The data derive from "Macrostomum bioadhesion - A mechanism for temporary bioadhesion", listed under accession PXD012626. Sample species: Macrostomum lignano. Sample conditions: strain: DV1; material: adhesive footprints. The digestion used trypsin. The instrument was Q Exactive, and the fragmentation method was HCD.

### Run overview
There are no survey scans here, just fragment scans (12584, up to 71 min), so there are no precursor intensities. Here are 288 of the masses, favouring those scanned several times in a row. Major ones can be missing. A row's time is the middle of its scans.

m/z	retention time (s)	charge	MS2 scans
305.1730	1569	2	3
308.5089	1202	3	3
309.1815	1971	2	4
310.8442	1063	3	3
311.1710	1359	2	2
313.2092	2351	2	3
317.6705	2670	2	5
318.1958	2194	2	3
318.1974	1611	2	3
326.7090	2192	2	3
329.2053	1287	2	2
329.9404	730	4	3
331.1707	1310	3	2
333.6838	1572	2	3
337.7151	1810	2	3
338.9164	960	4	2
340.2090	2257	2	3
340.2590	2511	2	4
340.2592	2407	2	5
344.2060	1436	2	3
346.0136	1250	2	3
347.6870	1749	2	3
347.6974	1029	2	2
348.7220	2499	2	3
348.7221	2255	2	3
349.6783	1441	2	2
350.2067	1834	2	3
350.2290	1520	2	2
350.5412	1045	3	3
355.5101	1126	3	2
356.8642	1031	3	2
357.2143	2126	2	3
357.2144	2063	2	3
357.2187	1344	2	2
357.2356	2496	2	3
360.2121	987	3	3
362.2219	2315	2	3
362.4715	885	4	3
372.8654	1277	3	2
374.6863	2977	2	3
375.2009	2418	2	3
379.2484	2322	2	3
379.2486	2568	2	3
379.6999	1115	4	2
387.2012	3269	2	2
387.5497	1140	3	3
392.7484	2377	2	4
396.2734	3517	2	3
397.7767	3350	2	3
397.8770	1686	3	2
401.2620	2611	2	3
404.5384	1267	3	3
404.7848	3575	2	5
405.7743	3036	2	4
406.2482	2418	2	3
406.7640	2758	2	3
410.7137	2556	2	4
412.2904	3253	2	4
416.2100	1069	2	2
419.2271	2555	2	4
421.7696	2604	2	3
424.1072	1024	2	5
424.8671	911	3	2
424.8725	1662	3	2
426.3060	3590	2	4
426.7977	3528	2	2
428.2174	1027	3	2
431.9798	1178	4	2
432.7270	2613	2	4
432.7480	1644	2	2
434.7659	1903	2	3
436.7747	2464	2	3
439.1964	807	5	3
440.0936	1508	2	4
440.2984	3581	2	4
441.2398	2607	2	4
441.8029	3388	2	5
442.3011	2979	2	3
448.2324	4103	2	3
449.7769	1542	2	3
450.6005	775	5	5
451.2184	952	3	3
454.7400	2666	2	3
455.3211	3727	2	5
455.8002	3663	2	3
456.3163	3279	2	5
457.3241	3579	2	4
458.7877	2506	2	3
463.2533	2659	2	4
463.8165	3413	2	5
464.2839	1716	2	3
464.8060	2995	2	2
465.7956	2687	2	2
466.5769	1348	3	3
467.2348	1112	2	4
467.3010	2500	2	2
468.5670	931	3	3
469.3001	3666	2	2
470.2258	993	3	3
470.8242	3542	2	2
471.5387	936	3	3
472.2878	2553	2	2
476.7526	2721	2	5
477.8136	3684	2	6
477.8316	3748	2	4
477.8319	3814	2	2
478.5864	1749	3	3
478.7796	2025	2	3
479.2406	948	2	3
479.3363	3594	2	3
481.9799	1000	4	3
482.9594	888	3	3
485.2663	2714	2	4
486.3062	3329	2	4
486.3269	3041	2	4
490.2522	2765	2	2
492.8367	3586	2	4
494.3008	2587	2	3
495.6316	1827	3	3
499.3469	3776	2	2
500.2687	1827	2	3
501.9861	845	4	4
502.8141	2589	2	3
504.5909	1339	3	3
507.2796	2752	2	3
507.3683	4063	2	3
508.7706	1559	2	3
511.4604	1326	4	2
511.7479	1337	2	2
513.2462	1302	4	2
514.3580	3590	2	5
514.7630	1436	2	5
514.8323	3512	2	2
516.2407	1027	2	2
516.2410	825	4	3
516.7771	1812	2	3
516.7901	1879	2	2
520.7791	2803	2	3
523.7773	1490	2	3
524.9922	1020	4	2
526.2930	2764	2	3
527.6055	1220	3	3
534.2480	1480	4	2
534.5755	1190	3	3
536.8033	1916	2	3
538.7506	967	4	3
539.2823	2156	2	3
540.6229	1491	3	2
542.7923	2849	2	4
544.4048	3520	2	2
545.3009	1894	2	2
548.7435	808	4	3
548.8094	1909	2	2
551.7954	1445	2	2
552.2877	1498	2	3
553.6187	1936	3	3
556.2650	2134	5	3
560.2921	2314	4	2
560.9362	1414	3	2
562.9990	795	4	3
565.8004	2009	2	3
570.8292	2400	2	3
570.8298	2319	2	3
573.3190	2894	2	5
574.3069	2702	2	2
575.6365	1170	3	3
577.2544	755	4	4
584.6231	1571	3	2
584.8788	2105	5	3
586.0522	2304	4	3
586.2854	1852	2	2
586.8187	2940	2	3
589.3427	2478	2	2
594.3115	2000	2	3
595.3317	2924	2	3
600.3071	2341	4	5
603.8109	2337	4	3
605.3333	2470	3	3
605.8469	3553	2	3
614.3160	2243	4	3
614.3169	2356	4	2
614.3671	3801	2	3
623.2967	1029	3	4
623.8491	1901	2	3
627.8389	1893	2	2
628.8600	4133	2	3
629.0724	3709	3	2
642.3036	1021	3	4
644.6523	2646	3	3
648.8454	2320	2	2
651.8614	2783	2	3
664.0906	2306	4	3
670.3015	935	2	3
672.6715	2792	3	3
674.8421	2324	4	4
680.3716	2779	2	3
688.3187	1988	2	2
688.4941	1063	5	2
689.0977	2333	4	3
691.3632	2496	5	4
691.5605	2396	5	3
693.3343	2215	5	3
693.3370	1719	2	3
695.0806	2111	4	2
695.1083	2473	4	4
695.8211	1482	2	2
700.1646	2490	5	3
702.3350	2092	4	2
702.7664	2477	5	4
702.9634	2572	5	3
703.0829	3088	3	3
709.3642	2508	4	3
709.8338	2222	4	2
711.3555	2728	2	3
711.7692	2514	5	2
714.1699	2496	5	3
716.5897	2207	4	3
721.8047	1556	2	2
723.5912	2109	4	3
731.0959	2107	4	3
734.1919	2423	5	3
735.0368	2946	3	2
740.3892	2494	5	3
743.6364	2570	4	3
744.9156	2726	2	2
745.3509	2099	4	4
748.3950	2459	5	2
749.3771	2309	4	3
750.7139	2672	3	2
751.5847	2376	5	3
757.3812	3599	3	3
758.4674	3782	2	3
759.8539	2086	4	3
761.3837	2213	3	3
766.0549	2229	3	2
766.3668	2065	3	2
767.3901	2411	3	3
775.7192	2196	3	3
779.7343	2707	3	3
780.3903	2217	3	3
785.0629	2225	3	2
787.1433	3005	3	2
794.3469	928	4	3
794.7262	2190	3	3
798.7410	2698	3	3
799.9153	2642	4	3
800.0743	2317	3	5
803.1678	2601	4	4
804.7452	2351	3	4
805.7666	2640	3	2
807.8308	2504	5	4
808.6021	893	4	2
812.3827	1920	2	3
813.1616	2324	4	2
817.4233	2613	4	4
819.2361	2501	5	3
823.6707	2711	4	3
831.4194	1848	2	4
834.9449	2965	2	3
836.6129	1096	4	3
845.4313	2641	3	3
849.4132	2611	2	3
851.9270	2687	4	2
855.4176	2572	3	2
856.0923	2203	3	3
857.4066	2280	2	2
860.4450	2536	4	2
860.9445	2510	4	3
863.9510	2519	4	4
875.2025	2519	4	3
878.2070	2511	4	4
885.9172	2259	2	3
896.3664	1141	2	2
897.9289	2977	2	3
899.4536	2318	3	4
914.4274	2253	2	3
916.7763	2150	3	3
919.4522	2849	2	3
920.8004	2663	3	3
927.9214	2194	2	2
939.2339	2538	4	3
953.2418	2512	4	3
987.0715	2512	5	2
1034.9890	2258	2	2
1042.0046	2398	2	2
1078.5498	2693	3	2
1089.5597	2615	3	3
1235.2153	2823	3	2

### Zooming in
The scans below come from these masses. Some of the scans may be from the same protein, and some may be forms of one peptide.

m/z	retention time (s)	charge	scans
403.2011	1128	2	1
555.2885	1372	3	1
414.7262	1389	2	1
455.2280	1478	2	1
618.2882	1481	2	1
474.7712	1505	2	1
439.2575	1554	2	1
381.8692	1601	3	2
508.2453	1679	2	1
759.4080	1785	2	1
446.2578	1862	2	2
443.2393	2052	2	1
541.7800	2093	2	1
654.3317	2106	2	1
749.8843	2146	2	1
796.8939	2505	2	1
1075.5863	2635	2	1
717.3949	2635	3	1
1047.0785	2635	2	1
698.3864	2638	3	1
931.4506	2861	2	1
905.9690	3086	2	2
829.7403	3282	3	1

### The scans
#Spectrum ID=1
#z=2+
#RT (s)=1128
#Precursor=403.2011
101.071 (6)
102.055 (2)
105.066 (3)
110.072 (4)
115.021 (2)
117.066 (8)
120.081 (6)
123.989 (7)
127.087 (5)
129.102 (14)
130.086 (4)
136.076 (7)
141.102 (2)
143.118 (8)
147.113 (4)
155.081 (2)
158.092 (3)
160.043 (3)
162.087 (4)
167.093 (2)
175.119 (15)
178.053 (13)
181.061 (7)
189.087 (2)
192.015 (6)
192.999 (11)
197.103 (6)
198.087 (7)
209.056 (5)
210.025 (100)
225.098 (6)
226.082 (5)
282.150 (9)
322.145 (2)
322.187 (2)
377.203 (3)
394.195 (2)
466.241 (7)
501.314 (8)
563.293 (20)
Sequence: QNPGSFR
Match probability: 95%
Alternative assignments: none found
Protein: Vitellogenin domain-containing protein (BOX15_Mlig024341g3, A0A267GF58)
Marked peaks: 175.119 is y1, 322.187 is y2, 466.241 is y4, 563.293 is y5, 282.150 is y5²⁺, 158.092 is y1-NH3, 225.098 is b2-H2O, 226.082 is b2-NH3, 101.071 is a1, 394.195 is prec-H2O²⁺, 120.081 is imm F

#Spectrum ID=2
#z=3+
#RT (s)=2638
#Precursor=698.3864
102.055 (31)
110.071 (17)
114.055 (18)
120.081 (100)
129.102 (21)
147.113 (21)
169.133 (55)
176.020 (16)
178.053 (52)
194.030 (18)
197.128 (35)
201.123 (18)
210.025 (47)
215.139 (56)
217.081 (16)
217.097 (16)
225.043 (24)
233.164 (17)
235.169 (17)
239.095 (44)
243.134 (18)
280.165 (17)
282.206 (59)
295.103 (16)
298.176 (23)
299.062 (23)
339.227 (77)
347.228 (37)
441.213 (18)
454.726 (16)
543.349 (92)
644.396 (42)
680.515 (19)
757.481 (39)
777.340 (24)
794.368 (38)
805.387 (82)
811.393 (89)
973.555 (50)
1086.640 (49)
Sequence: GPSNVIENPVLSELTPVTVK
Match probability: 90%
Alternative assignments: none found
Protein: Vitellogenin domain-containing protein (BOX15_Mlig024341g3, A0A267GF58)
Marked peaks: 147.113 is y1, 347.228 is y3, 543.349 is y5, 644.396 is y6, 757.481 is y7, 973.555 is y9, 1086.640 is y10, 811.393 is b8, 129.102 is y1-H2O, 215.139 is y4-NH3²⁺, 794.368 is b8-NH3, 280.165 is TPV-H2O internal, 298.176 is TPV internal, 102.055 is imm E

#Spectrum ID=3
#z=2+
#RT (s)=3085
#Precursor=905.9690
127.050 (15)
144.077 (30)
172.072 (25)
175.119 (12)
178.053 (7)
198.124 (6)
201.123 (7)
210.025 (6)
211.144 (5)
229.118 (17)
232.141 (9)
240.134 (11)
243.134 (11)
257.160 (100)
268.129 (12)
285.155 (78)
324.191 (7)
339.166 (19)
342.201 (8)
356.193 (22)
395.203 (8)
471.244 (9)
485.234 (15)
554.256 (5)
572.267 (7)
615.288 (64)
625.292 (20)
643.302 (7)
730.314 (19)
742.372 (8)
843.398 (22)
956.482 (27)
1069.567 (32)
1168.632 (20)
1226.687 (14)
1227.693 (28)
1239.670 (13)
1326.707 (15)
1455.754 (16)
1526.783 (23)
Sequence: (cam)-NLAESAVLLLDGYYGR
Match probability: 90%
Alternative assignments: none found
Protein: Vitellogenin domain-containing protein (BOX15_Mlig024341g3, A0A267GF58)
Marked peaks: 175.119 is y1, 232.141 is y2, 395.203 is y3, 615.288 is y5, 730.314 is y6, 843.398 is y7, 956.482 is y8, 1069.567 is y9, 1168.632 is y10, 1239.670 is y11, 1326.707 is y12, 1455.754 is y13, 1526.783 is y14, 172.072 is b1, 285.155 is b2, 356.193 is b3, 485.234 is b4, 572.267 is b5, 643.302 is b6, 742.372 is b7, 268.129 is b2-NH3, 339.166 is b3-NH3, 554.256 is b5-H2O, 625.292 is b6-H2O, 144.077 is a1, 257.160 is a2, 201.123 is LD-CO internal, 229.118 is LD internal, 342.201 is LLD internal

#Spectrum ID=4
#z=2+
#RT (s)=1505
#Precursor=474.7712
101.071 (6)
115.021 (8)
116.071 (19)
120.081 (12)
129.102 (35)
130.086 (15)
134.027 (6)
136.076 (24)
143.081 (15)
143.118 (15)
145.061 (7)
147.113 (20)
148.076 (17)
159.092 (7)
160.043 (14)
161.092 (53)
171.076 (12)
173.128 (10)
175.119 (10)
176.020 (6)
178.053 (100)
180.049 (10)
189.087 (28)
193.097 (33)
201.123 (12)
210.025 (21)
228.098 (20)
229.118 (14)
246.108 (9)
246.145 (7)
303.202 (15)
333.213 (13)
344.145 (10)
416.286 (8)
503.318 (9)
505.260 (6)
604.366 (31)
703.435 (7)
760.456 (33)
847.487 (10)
Sequence: TSGVTSLGVK
Match probability: 99%
Alternative assignments: none found
Protein: Vitellogenin domain-containing protein (BOX15_Mlig024341g3, A0A267GF58)
Marked peaks: 147.113 is y1, 303.202 is y3, 416.286 is y4, 503.318 is y5, 604.366 is y6, 703.435 is y7, 760.456 is y8, 847.487 is y9, 189.087 is b2, 246.108 is b3, 129.102 is y1-H2O, 130.086 is y1-NH3, 171.076 is b2-H2O, 228.098 is b3-H2O, 161.092 is a2

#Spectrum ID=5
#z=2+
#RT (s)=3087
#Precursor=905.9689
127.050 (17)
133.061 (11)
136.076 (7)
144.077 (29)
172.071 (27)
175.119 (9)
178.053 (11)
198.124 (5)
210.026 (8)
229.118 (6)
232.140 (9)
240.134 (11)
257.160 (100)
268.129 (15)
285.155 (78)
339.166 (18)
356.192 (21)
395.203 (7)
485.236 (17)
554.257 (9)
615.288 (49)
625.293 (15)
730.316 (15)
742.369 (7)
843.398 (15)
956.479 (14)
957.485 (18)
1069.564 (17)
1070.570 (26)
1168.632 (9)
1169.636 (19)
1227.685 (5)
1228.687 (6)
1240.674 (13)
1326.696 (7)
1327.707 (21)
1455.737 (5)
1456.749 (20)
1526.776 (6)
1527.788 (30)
The same precursor as scan 3 and at about the same time. The peaks in common include that scan's y6, y7, y8, y9, y10, y12, y13 and y14.
Sequence: (cam)-NLAESAVLLLDGYYGR
Match probability: 85%
Alternative assignments: none found
Protein: Vitellogenin domain-containing protein (BOX15_Mlig024341g3, A0A267GF58)
Marked peaks: 175.119 is y1, 232.140 is y2, 395.203 is y3, 615.288 is y5, 730.316 is y6, 843.398 is y7, 956.479 is y8, 1069.564 is y9, 1168.632 is y10, 1326.696 is y12, 1455.737 is y13, 1526.776 is y14, 172.071 is b1, 285.155 is b2, 356.192 is b3, 485.236 is b4, 742.369 is b7, 268.129 is b2-NH3, 339.166 is b3-NH3, 554.257 is b5-H2O, 625.293 is b6-H2O, 144.077 is a1, 257.160 is a2, 229.118 is LD internal, 136.076 is imm Y

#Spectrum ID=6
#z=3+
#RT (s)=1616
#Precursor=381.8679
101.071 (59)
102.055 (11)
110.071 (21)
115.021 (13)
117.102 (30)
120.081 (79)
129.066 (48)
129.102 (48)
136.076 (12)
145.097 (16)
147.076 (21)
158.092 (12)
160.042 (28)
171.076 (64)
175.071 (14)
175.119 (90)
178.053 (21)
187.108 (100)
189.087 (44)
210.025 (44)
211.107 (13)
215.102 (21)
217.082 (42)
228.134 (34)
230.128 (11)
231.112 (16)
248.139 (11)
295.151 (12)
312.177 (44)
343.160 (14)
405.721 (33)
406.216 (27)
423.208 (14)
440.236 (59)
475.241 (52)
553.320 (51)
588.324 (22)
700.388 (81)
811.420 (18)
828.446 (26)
Sequence: TDVQFLQHR
Match probability: 99%
Alternative assignments: none found
Protein: Vitellogenin domain-containing protein (BOX15_Mlig024341g3, A0A267GF58)
Marked peaks: 175.119 is y1, 312.177 is y2, 440.236 is y3, 553.320 is y4, 700.388 is y5, 828.446 is y6, 217.082 is b2, 158.092 is y1-NH3, 295.151 is y2-NH3, 423.208 is y3-NH3, 811.420 is y6-NH3, 406.216 is y6-NH3²⁺, 189.087 is a2, 187.108 is DV-CO internal, 215.102 is DV internal, 228.134 is VQ internal, 343.160 is DVQ internal, 101.071 is imm Q, 110.071 is imm H, 120.081 is imm F

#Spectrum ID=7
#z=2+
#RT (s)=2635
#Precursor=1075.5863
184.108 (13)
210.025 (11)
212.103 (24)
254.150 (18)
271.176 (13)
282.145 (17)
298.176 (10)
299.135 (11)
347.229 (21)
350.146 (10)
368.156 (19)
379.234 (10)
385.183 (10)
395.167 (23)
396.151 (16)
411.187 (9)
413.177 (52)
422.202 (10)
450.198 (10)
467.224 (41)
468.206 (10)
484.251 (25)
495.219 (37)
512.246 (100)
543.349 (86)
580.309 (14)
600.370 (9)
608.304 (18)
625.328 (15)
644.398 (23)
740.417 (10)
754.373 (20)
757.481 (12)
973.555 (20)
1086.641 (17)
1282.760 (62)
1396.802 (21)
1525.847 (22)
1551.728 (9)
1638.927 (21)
Relative to scan 2, the neutral mass is about 57.02 Da heavier. Shared peaks include scan 2's y3, y5, y6, y7, y9 and y10.
Sequence: (cam)-GPSNVIENPVLSELTPVTVK
Match probability: 60%
Alternative assignments: none found
Protein: Vitellogenin domain-containing protein (BOX15_Mlig024341g3, A0A267GF58), if the peptide is right
Marked peaks: 347.229 is y3, 543.349 is y5, 644.398 is y6, 757.481 is y7, 973.555 is y9, 1086.641 is y10, 1282.760 is y12, 1396.802 is y13, 1525.847 is y14, 1638.927 is y15, 212.103 is b2, 299.135 is b3, 413.177 is b4, 512.246 is b5, 625.328 is b6, 754.373 is b7, 395.167 is b4-H2O, 396.151 is b4-NH3, 495.219 is b5-NH3, 608.304 is b6-NH3, 184.108 is a2, 385.183 is a4, 484.251 is a5, 298.176 is TPV internal

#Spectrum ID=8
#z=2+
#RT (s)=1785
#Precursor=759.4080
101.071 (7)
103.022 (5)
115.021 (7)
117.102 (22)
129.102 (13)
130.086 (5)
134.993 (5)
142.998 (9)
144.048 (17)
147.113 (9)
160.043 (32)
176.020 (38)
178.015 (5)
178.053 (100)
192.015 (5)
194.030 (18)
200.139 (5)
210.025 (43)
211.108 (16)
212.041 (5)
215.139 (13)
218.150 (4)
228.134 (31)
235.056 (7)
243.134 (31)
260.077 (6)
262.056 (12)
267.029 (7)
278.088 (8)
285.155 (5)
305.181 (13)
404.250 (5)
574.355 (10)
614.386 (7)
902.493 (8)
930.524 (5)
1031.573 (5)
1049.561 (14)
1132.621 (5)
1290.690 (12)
Sequence: VQGTTTENLGLVSAK
Match probability: 99%
Alternative assignments: none found
Protein: Vitellogenin domain-containing protein (BOX15_Mlig024341g3, A0A267GF58)
Marked peaks: 147.113 is y1, 218.150 is y2, 305.181 is y3, 404.250 is y4, 574.355 is y6, 930.524 is y9, 1031.573 is y10, 1132.621 is y11, 1290.690 is y13, 228.134 is b2, 285.155 is b3, 129.102 is y1-H2O, 130.086 is y1-NH3, 211.108 is b2-NH3, 200.139 is a2, 101.071 is imm Q

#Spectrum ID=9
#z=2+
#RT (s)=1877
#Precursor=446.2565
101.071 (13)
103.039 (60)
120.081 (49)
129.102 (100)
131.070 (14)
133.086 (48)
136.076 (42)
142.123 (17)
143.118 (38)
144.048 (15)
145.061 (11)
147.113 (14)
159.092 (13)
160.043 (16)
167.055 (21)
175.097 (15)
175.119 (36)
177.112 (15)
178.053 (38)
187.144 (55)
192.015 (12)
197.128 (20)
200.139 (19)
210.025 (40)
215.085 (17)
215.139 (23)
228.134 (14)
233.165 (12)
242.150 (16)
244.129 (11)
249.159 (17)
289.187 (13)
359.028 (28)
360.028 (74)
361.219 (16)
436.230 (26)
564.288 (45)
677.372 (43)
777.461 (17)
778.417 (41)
Sequence: ITIQFNR
Match probability: 99%
Alternative assignments: none found
Protein: Vitellogenin domain-containing protein (BOX15_Mlig024341g3, A0A267GF58)
Marked peaks: 175.119 is y1, 436.230 is y3, 564.288 is y4, 677.372 is y5, 778.417 is y6, 215.139 is b2, 197.128 is b2-H2O, 187.144 is a2, 101.071 is imm Q, 120.081 is imm F

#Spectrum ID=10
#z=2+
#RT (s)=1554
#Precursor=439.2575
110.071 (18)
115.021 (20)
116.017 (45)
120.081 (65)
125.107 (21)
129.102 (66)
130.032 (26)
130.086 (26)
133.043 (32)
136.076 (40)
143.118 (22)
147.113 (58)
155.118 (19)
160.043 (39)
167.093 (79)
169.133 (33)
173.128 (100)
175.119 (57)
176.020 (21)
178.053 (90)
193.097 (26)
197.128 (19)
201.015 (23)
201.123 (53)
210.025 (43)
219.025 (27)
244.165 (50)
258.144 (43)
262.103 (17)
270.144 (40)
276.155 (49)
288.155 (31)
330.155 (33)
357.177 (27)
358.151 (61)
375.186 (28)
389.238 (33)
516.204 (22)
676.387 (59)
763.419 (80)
Sequence: LSSSLIEK via the M+1 peak
Match probability: 99%
Alternative assignments: none found
Protein: Vitellogenin domain-containing protein (BOX15_Mlig024341g3, A0A267GF58)
Marked peaks: 147.113 is y1, 276.155 is y2, 389.238 is y3, 676.387 is y6, 763.419 is y7, 201.123 is b2, 288.155 is b3, 375.186 is b4, 129.102 is y1-H2O, 130.086 is y1-NH3, 258.144 is y2-H2O, 270.144 is b3-H2O, 357.177 is b4-H2O, 173.128 is a2, 262.103 is SSS internal

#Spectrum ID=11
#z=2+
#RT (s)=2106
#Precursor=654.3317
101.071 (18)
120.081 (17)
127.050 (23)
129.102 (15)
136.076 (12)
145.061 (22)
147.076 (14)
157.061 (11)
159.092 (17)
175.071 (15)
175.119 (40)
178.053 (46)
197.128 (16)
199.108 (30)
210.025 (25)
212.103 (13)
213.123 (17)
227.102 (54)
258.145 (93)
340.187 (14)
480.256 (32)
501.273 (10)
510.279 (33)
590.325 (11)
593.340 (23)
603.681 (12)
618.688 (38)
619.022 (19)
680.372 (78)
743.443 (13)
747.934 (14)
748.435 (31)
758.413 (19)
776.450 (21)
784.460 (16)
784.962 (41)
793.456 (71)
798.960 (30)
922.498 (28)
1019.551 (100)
Sequence: SSNPELSISFAR
Match probability: 99%
Alternative assignments: none found
Protein: Vitellogenin domain-containing protein (BOX15_Mlig024341g3, A0A267GF58)
Marked peaks: 175.119 is y1, 480.256 is y4, 593.340 is y5, 680.372 is y6, 793.456 is y7, 922.498 is y8, 1019.551 is y9, 510.279 is y9²⁺, 175.071 is b2, 501.273 is y9-H2O²⁺, 157.061 is b2-H2O, 147.076 is a2, 199.108 is PE-CO internal, 212.103 is NP internal, 227.102 is PE internal, 340.187 is PEL internal, 120.081 is imm F

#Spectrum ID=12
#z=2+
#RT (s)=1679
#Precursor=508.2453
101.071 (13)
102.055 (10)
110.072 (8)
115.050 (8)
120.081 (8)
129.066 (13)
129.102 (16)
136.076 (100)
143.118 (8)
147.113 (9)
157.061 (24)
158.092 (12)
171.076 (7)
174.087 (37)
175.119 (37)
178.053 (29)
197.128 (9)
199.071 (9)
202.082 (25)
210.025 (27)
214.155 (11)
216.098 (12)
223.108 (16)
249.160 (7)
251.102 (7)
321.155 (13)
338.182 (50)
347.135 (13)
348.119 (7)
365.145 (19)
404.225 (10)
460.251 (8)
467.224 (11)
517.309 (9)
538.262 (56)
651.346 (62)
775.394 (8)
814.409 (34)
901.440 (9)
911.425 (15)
Sequence: NSYLAEYR
Match probability: 99%
Alternative assignments: none found
Protein: Vitellogenin domain-containing protein (BOX15_Mlig024341g3, A0A267GF58)
Marked peaks: 175.119 is y1, 338.182 is y2, 467.224 is y3, 538.262 is y4, 651.346 is y5, 814.409 is y6, 901.440 is y7, 202.082 is b2, 365.145 is b3, 158.092 is y1-NH3, 321.155 is y2-NH3, 347.135 is b3-H2O, 348.119 is b3-NH3, 174.087 is a2, 223.108 is SY-CO internal, 251.102 is SY internal, 102.055 is imm E, 136.076 is imm Y

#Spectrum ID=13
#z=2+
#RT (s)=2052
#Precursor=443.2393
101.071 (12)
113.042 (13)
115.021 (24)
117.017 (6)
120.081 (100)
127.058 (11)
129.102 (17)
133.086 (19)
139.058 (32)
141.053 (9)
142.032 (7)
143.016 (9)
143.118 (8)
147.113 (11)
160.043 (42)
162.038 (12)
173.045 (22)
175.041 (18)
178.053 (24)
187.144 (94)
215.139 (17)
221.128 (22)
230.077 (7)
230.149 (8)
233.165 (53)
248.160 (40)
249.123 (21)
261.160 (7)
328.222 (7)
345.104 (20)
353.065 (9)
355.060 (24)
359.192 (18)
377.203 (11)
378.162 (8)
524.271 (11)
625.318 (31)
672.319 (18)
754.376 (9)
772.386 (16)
Sequence: LFTFETK
Match probability: 98%
Alternative assignments: none found
Protein: Vitellogenin domain-containing protein (BOX15_Mlig024341g3, A0A267GF58)
Marked peaks: 147.113 is y1, 248.160 is y2, 377.203 is y3, 524.271 is y4, 625.318 is y5, 772.386 is y6, 261.160 is b2, 129.102 is y1-H2O, 230.149 is y2-H2O, 359.192 is y3-H2O, 754.376 is y6-H2O, 233.165 is a2, 378.162 is TFE internal, 120.081 is imm F

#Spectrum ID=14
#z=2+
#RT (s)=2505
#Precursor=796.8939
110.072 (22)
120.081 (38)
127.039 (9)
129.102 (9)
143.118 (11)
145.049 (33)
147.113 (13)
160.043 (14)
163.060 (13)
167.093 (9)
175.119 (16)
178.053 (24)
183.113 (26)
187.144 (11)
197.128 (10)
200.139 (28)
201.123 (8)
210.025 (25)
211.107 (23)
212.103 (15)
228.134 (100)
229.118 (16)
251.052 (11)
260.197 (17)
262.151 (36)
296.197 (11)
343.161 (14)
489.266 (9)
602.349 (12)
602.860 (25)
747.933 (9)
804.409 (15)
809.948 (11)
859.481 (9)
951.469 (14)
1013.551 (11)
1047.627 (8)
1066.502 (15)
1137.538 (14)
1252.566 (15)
Sequence: LNLDADFSDLNDIK
Match probability: 99%
Alternative assignments: none found
Protein: Vitellogenin domain-containing protein (BOX15_Mlig024341g3, A0A267GF58)
Marked peaks: 147.113 is y1, 260.197 is y2, 489.266 is y4, 602.349 is y5, 804.409 is y7, 951.469 is y8, 1066.502 is y9, 1137.538 is y10, 1252.566 is y11, 228.134 is b2, 129.102 is y1-H2O, 211.107 is b2-NH3, 200.139 is a2, 201.123 is LD-CO internal, 229.118 is LD internal, 343.161 is NLD internal, 120.081 is imm F

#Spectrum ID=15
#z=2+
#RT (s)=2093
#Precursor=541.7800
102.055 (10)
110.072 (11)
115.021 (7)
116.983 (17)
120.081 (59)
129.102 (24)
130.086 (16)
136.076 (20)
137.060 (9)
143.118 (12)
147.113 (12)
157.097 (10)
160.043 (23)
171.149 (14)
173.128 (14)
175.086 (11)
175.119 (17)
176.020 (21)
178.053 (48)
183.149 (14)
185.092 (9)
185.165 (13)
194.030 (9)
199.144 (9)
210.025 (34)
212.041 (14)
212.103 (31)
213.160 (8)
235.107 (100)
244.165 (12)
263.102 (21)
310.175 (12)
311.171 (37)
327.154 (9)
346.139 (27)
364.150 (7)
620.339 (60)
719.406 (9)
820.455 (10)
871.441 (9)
Sequence: DFTVPNVYK
Match probability: 90%
Alternative assignments: none found
Protein: Vitellogenin domain-containing protein (BOX15_Mlig024341g3, A0A267GF58)
Marked peaks: 147.113 is y1, 310.175 is y2, 620.339 is y5, 719.406 is y6, 820.455 is y7, 263.102 is b2, 364.150 is b3, 129.102 is y1-H2O, 130.086 is y1-NH3, 346.139 is b3-H2O, 235.107 is a2, 212.103 is PN internal, 311.171 is VPN internal, 120.081 is imm F, 136.076 is imm Y

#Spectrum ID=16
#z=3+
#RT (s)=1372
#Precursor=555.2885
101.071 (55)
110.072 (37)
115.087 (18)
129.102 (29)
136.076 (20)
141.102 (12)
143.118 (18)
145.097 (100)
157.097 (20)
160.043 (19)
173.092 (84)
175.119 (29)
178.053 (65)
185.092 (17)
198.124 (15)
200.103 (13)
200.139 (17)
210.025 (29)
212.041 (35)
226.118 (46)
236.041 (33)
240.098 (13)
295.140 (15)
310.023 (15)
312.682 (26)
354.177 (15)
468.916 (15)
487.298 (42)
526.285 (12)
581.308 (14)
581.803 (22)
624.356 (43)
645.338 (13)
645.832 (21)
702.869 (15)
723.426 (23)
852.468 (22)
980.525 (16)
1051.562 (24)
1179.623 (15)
Sequence: TASPQQAQEVHAQLR
Match probability: 99%
Alternative assignments: none found
Protein: Triosephosphate isomerase (A0A1I8GTQ0)
Marked peaks: 175.119 is y1, 487.298 is y4, 624.356 is y5, 312.682 is y5²⁺, 723.426 is y6, 852.468 is y7, 980.525 is y8, 1051.562 is y9, 526.285 is y9²⁺, 1179.623 is y10, 702.869 is y12²⁺, 468.916 is y12³⁺, 173.092 is b2, 581.308 is y10-H2O²⁺, 581.803 is y10-NH3²⁺, 645.338 is y11-H2O²⁺, 645.832 is y11-NH3²⁺, 145.097 is a2, 157.097 is SP-CO internal, 185.092 is SP internal, 198.124 is PQ-CO internal, 200.103 is QA internal, 226.118 is PQ internal, 354.177 is PQQ internal, 101.071 is imm Q, 110.072 is imm H

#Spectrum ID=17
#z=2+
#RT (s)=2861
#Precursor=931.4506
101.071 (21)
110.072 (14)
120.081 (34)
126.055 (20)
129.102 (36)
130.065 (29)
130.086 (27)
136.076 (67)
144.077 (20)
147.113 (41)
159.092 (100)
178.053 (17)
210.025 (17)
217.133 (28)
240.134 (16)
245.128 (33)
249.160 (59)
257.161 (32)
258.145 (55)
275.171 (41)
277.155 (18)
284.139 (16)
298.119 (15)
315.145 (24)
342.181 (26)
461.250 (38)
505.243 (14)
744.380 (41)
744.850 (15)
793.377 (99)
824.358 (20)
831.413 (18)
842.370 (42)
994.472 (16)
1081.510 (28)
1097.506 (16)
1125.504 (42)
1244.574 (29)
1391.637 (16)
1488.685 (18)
Sequence: YLPPFYSYSPWWQK
Match probability: 99%
Alternative assignments: none found
Protein: Vitellogenin domain-containing protein (BOX15_Mlig024341g3, A0A267GF58)
Marked peaks: 147.113 is y1, 275.171 is y2, 461.250 is y3, 744.380 is y5, 831.413 is y6, 994.472 is y7, 1081.510 is y8, 1244.574 is y9, 1391.637 is y10, 1488.685 is y11, 744.850 is y11²⁺, 793.377 is y12²⁺, 277.155 is b2, 129.102 is y1-H2O, 130.086 is y1-NH3, 257.161 is y2-H2O, 258.145 is y2-NH3, 249.160 is a2, 217.133 is PF-CO internal, 245.128 is PF internal, 284.139 is PW internal, 315.145 is WQ internal, 342.181 is PPF internal, 505.243 is PPFY internal, 101.071 is imm Q, 120.081 is imm F, 136.076 is imm Y, 159.092 is imm W

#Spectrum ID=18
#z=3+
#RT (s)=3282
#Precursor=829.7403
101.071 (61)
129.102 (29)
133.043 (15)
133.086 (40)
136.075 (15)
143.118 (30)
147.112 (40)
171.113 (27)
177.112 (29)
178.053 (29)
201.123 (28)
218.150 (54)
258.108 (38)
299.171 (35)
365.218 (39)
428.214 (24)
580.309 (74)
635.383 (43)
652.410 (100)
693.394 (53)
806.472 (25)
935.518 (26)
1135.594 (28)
Sequence: VAQEYSTC(cam)IQTAAEELISQFAK
Match probability: 99%
Alternative assignments: none found
Protein: Vitellogenin domain-containing protein (BOX15_Mlig024341g3, A0A267GF58)
Marked peaks: 147.112 is y1, 218.150 is y2, 365.218 is y3, 580.309 is y5, 693.394 is y6, 806.472 is y7, 935.518 is y8, 1135.594 is y10, 171.113 is b2, 299.171 is b3, 428.214 is b4, 129.102 is y1-H2O, 201.123 is y2-NH3, 143.118 is a2, 258.108 is QE internal, 101.071 is imm Q, 133.043 is imm C(cam), 136.075 is imm Y

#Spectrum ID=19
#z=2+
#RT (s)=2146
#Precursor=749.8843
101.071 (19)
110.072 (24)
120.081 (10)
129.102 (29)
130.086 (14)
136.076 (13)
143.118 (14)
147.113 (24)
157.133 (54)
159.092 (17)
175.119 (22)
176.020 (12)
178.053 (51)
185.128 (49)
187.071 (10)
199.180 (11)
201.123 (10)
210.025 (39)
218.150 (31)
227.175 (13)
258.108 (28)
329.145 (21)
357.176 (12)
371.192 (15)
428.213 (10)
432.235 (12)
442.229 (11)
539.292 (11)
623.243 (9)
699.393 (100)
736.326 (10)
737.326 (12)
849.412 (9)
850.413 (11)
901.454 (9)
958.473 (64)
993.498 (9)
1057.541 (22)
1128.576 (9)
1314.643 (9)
Sequence: AIADAVGSDPAVWAR
Match probability: 99%
Alternative assignments: none found
Protein: Triosephosphate isomerase (A0A1I8GTQ0)
Marked peaks: 175.119 is y1, 432.235 is y3, 699.393 is y6, 901.454 is y8, 958.473 is y9, 1057.541 is y10, 1128.576 is y11, 1314.643 is y13, 185.128 is b2, 371.192 is b4, 442.229 is b5, 157.133 is a2, 187.071 is AD internal, 258.108 is ADA internal, 357.176 is ADAV internal, 159.092 is imm W

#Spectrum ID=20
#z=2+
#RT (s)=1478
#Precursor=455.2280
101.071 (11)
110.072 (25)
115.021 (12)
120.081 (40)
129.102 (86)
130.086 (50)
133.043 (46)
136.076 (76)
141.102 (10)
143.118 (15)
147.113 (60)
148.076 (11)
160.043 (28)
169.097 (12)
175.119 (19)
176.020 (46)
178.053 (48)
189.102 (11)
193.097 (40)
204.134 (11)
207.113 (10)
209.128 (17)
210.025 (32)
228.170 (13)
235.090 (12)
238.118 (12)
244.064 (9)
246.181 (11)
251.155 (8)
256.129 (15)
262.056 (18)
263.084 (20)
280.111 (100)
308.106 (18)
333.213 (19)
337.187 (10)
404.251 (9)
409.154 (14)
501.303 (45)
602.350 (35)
Sequence: C(cam)FTPASVK
Match probability: 99%
Alternative assignments: none found
Protein: Vitellogenin domain-containing protein (BOX15_Mlig024341g3, A0A267GF58)
Marked peaks: 147.113 is y1, 246.181 is y2, 333.213 is y3, 404.251 is y4, 501.303 is y5, 251.155 is y5²⁺, 602.350 is y6, 308.106 is b2, 409.154 is b3, 129.102 is y1-H2O, 130.086 is y1-NH3, 228.170 is y2-H2O, 133.043 is a1, 280.111 is a2, 141.102 is PA-CO internal, 169.097 is PA internal, 238.118 is PAS-H2O internal, 256.129 is PAS internal, 120.081 is imm F

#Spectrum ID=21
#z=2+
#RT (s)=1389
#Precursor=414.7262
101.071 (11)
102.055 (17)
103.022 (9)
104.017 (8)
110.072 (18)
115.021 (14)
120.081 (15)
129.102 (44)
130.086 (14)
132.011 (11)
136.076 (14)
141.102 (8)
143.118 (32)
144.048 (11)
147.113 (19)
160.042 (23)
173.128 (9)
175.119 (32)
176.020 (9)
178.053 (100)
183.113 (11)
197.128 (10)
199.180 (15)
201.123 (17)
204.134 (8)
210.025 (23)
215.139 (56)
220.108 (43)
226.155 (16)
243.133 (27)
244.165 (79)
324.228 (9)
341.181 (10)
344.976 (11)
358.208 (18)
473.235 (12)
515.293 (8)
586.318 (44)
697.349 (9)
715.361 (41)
Sequence: IELDNPK
Match probability: 99%
Alternative assignments: none found
Protein: Vitellogenin domain-containing protein (BOX15_Mlig024341g3, A0A267GF58)
Marked peaks: 147.113 is y1, 244.165 is y2, 358.208 is y3, 473.235 is y4, 586.318 is y5, 715.361 is y6, 243.133 is b2, 129.102 is y1-H2O, 130.086 is y1-NH3, 226.155 is y2-H2O, 341.181 is y3-NH3, 697.349 is y6-H2O, 215.139 is a2, 102.055 is imm E

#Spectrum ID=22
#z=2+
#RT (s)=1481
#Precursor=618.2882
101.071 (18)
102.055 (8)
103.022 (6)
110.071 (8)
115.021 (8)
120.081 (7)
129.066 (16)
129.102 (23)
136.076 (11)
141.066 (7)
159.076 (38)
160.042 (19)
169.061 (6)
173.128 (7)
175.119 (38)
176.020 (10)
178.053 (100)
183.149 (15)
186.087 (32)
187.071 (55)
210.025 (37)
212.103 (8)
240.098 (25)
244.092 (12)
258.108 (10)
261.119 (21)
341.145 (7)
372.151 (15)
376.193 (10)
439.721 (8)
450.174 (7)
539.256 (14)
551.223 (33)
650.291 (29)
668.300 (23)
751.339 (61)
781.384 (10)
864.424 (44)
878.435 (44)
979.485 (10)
Sequence: DAGQLTVTC(cam)DR
Match probability: 99%
Alternative assignments: none found
Protein: Vitellogenin domain-containing protein (BOX15_Mlig024341g3, A0A267GF58)
Marked peaks: 175.119 is y1, 450.174 is y3, 551.223 is y4, 650.291 is y5, 751.339 is y6, 864.424 is y7, 187.071 is b2, 244.092 is b3, 372.151 is b4, 169.061 is b2-H2O, 159.076 is a2, 101.071 is imm Q

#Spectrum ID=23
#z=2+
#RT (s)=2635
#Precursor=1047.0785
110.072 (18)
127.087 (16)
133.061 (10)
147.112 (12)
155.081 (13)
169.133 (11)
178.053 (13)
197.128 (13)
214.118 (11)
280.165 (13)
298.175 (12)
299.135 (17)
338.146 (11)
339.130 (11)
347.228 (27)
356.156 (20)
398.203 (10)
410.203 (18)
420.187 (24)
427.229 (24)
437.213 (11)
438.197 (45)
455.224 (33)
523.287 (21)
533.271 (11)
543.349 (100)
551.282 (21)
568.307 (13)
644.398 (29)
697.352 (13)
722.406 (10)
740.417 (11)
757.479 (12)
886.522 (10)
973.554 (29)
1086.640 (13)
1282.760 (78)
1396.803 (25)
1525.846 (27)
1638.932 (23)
Same neutral mass as scan 2, at another charge and at about the same time. The peaks in common include scan 2's y1, y3, y5, y6, y7, y9 and y10.
Sequence: GPSNVIENPVLSELTPVTVK
Match probability: 99%
Alternative assignments: none found
Protein: Vitellogenin domain-containing protein (BOX15_Mlig024341g3, A0A267GF58)
Marked peaks: 147.112 is y1, 347.228 is y3, 543.349 is y5, 644.398 is y6, 757.479 is y7, 886.522 is y8, 973.554 is y9, 1086.640 is y10, 1282.760 is y12, 1396.803 is y13, 1525.846 is y14, 1638.932 is y15, 155.081 is b2, 356.156 is b4, 455.224 is b5, 568.307 is b6, 697.352 is b7, 338.146 is b4-H2O, 339.130 is b4-NH3, 437.213 is b5-H2O, 438.197 is b5-NH3, 551.282 is b6-NH3, 127.087 is a2, 214.118 is a3, 427.229 is a5, 169.133 is PV-CO internal, 197.128 is PV internal, 280.165 is TPV-H2O internal, 298.175 is TPV internal, 299.135 is PSN internal, 398.203 is PSNV internal

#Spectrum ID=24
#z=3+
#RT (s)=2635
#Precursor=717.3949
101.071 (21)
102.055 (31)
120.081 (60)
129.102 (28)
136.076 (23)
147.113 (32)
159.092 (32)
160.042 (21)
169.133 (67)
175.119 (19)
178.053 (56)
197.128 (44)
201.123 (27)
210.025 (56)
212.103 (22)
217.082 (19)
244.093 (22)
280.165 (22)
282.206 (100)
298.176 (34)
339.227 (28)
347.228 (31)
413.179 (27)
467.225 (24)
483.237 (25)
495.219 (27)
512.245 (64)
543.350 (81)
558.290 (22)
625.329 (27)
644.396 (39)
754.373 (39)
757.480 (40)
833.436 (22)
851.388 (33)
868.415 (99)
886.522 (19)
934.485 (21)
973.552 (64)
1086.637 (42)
Sequence: (cam)-GPSNVIENPVLSELTPVTVK
Match probability: 35%
Alternative assignments: none found
Protein: Vitellogenin domain-containing protein (BOX15_Mlig024341g3, A0A267GF58), if the peptide is right
Marked peaks: 147.113 is y1, 347.228 is y3, 543.350 is y5, 644.396 is y6, 757.480 is y7, 886.522 is y8, 973.552 is y9, 1086.637 is y10, 212.103 is b2, 413.179 is b4, 512.245 is b5, 625.329 is b6, 754.373 is b7, 868.415 is b8, 129.102 is y1-H2O, 495.219 is b5-NH3, 851.388 is b8-NH3, 169.133 is PV-CO internal, 197.128 is PV internal, 201.123 is LS internal, 217.082 is SE internal, 244.093 is EN internal, 280.165 is TPV-H2O internal, 298.176 is TPV internal, 102.055 is imm E

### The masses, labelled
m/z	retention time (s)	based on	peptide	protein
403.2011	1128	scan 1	QNPGSFR	Vitellogenin domain-containing protein (A0A267GF58)
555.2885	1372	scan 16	TASPQQAQEVHAQLR	Triosephosphate isomerase (A0A1I8GTQ0)
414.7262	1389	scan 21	IELDNPK	Vitellogenin domain-containing protein (A0A267GF58)
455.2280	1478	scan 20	C(cam)FTPASVK	Vitellogenin domain-containing protein (A0A267GF58)
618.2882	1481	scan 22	DAGQLTVTC(cam)DR	Vitellogenin domain-containing protein (A0A267GF58)
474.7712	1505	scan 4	TSGVTSLGVK	Vitellogenin domain-containing protein (A0A267GF58)
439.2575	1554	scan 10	LSSSLIEK via the M+1 peak	Vitellogenin domain-containing protein (A0A267GF58)
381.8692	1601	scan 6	TDVQFLQHR	Vitellogenin domain-containing protein (A0A267GF58)
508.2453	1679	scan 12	NSYLAEYR	Vitellogenin domain-containing protein (A0A267GF58)
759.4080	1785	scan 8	VQGTTTENLGLVSAK	Vitellogenin domain-containing protein (A0A267GF58)
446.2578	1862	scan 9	ITIQFNR	Vitellogenin domain-containing protein (A0A267GF58)
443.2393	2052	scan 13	LFTFETK	Vitellogenin domain-containing protein (A0A267GF58)
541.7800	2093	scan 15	DFTVPNVYK	Vitellogenin domain-containing protein (A0A267GF58)
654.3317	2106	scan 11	SSNPELSISFAR	Vitellogenin domain-containing protein (A0A267GF58)
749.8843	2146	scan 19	AIADAVGSDPAVWAR	Triosephosphate isomerase (A0A1I8GTQ0)
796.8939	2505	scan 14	LNLDADFSDLNDIK	Vitellogenin domain-containing protein (A0A267GF58)
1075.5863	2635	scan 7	(cam)-GPSNVIENPVLSELTPVTVK (uncertain)	Vitellogenin domain-containing protein (A0A267GF58), if the peptide is right
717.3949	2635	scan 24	(cam)-GPSNVIENPVLSELTPVTVK (only a guess)	Vitellogenin domain-containing protein (A0A267GF58), if the peptide is right
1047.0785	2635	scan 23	GPSNVIENPVLSELTPVTVK	Vitellogenin domain-containing protein (A0A267GF58)
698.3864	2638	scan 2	GPSNVIENPVLSELTPVTVK	Vitellogenin domain-containing protein (A0A267GF58)
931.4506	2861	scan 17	YLPPFYSYSPWWQK	Vitellogenin domain-containing protein (A0A267GF58)
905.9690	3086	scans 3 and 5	(cam)-NLAESAVLLLDGYYGR	Vitellogenin domain-containing protein (A0A267GF58)
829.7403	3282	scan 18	VAQEYSTC(cam)IQTAAEELISQFAK	Vitellogenin domain-containing protein (A0A267GF58)

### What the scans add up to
- Scans 1, 2, 3, 4, 5, 6, 8, 9, 10, 11, 12, 13, 14, 15, 17, 18, 20, 21, 22 and 23: 18 peptides of Vitellogenin domain-containing protein (BOX15_Mlig024341g3, A0A267GF58). These scans cover residues 951-974, 993-1029, 1053-1059, 1681-1687, 1691-1702, 1970-1984, 2568-2575, 2664-2671, 2734-2742, 2785-2791, 2962-2972, 3285-3306, 3367-3382, 3438-3451 and 3571-3577 of its 3662 residues. Scans 7 and 24 may belong here too.
- Scans 16 and 19: 2 peptides of Triosephosphate isomerase (A0A1I8GTQ0). These scans cover residues 157-171 and 187-201 of its 260 residues.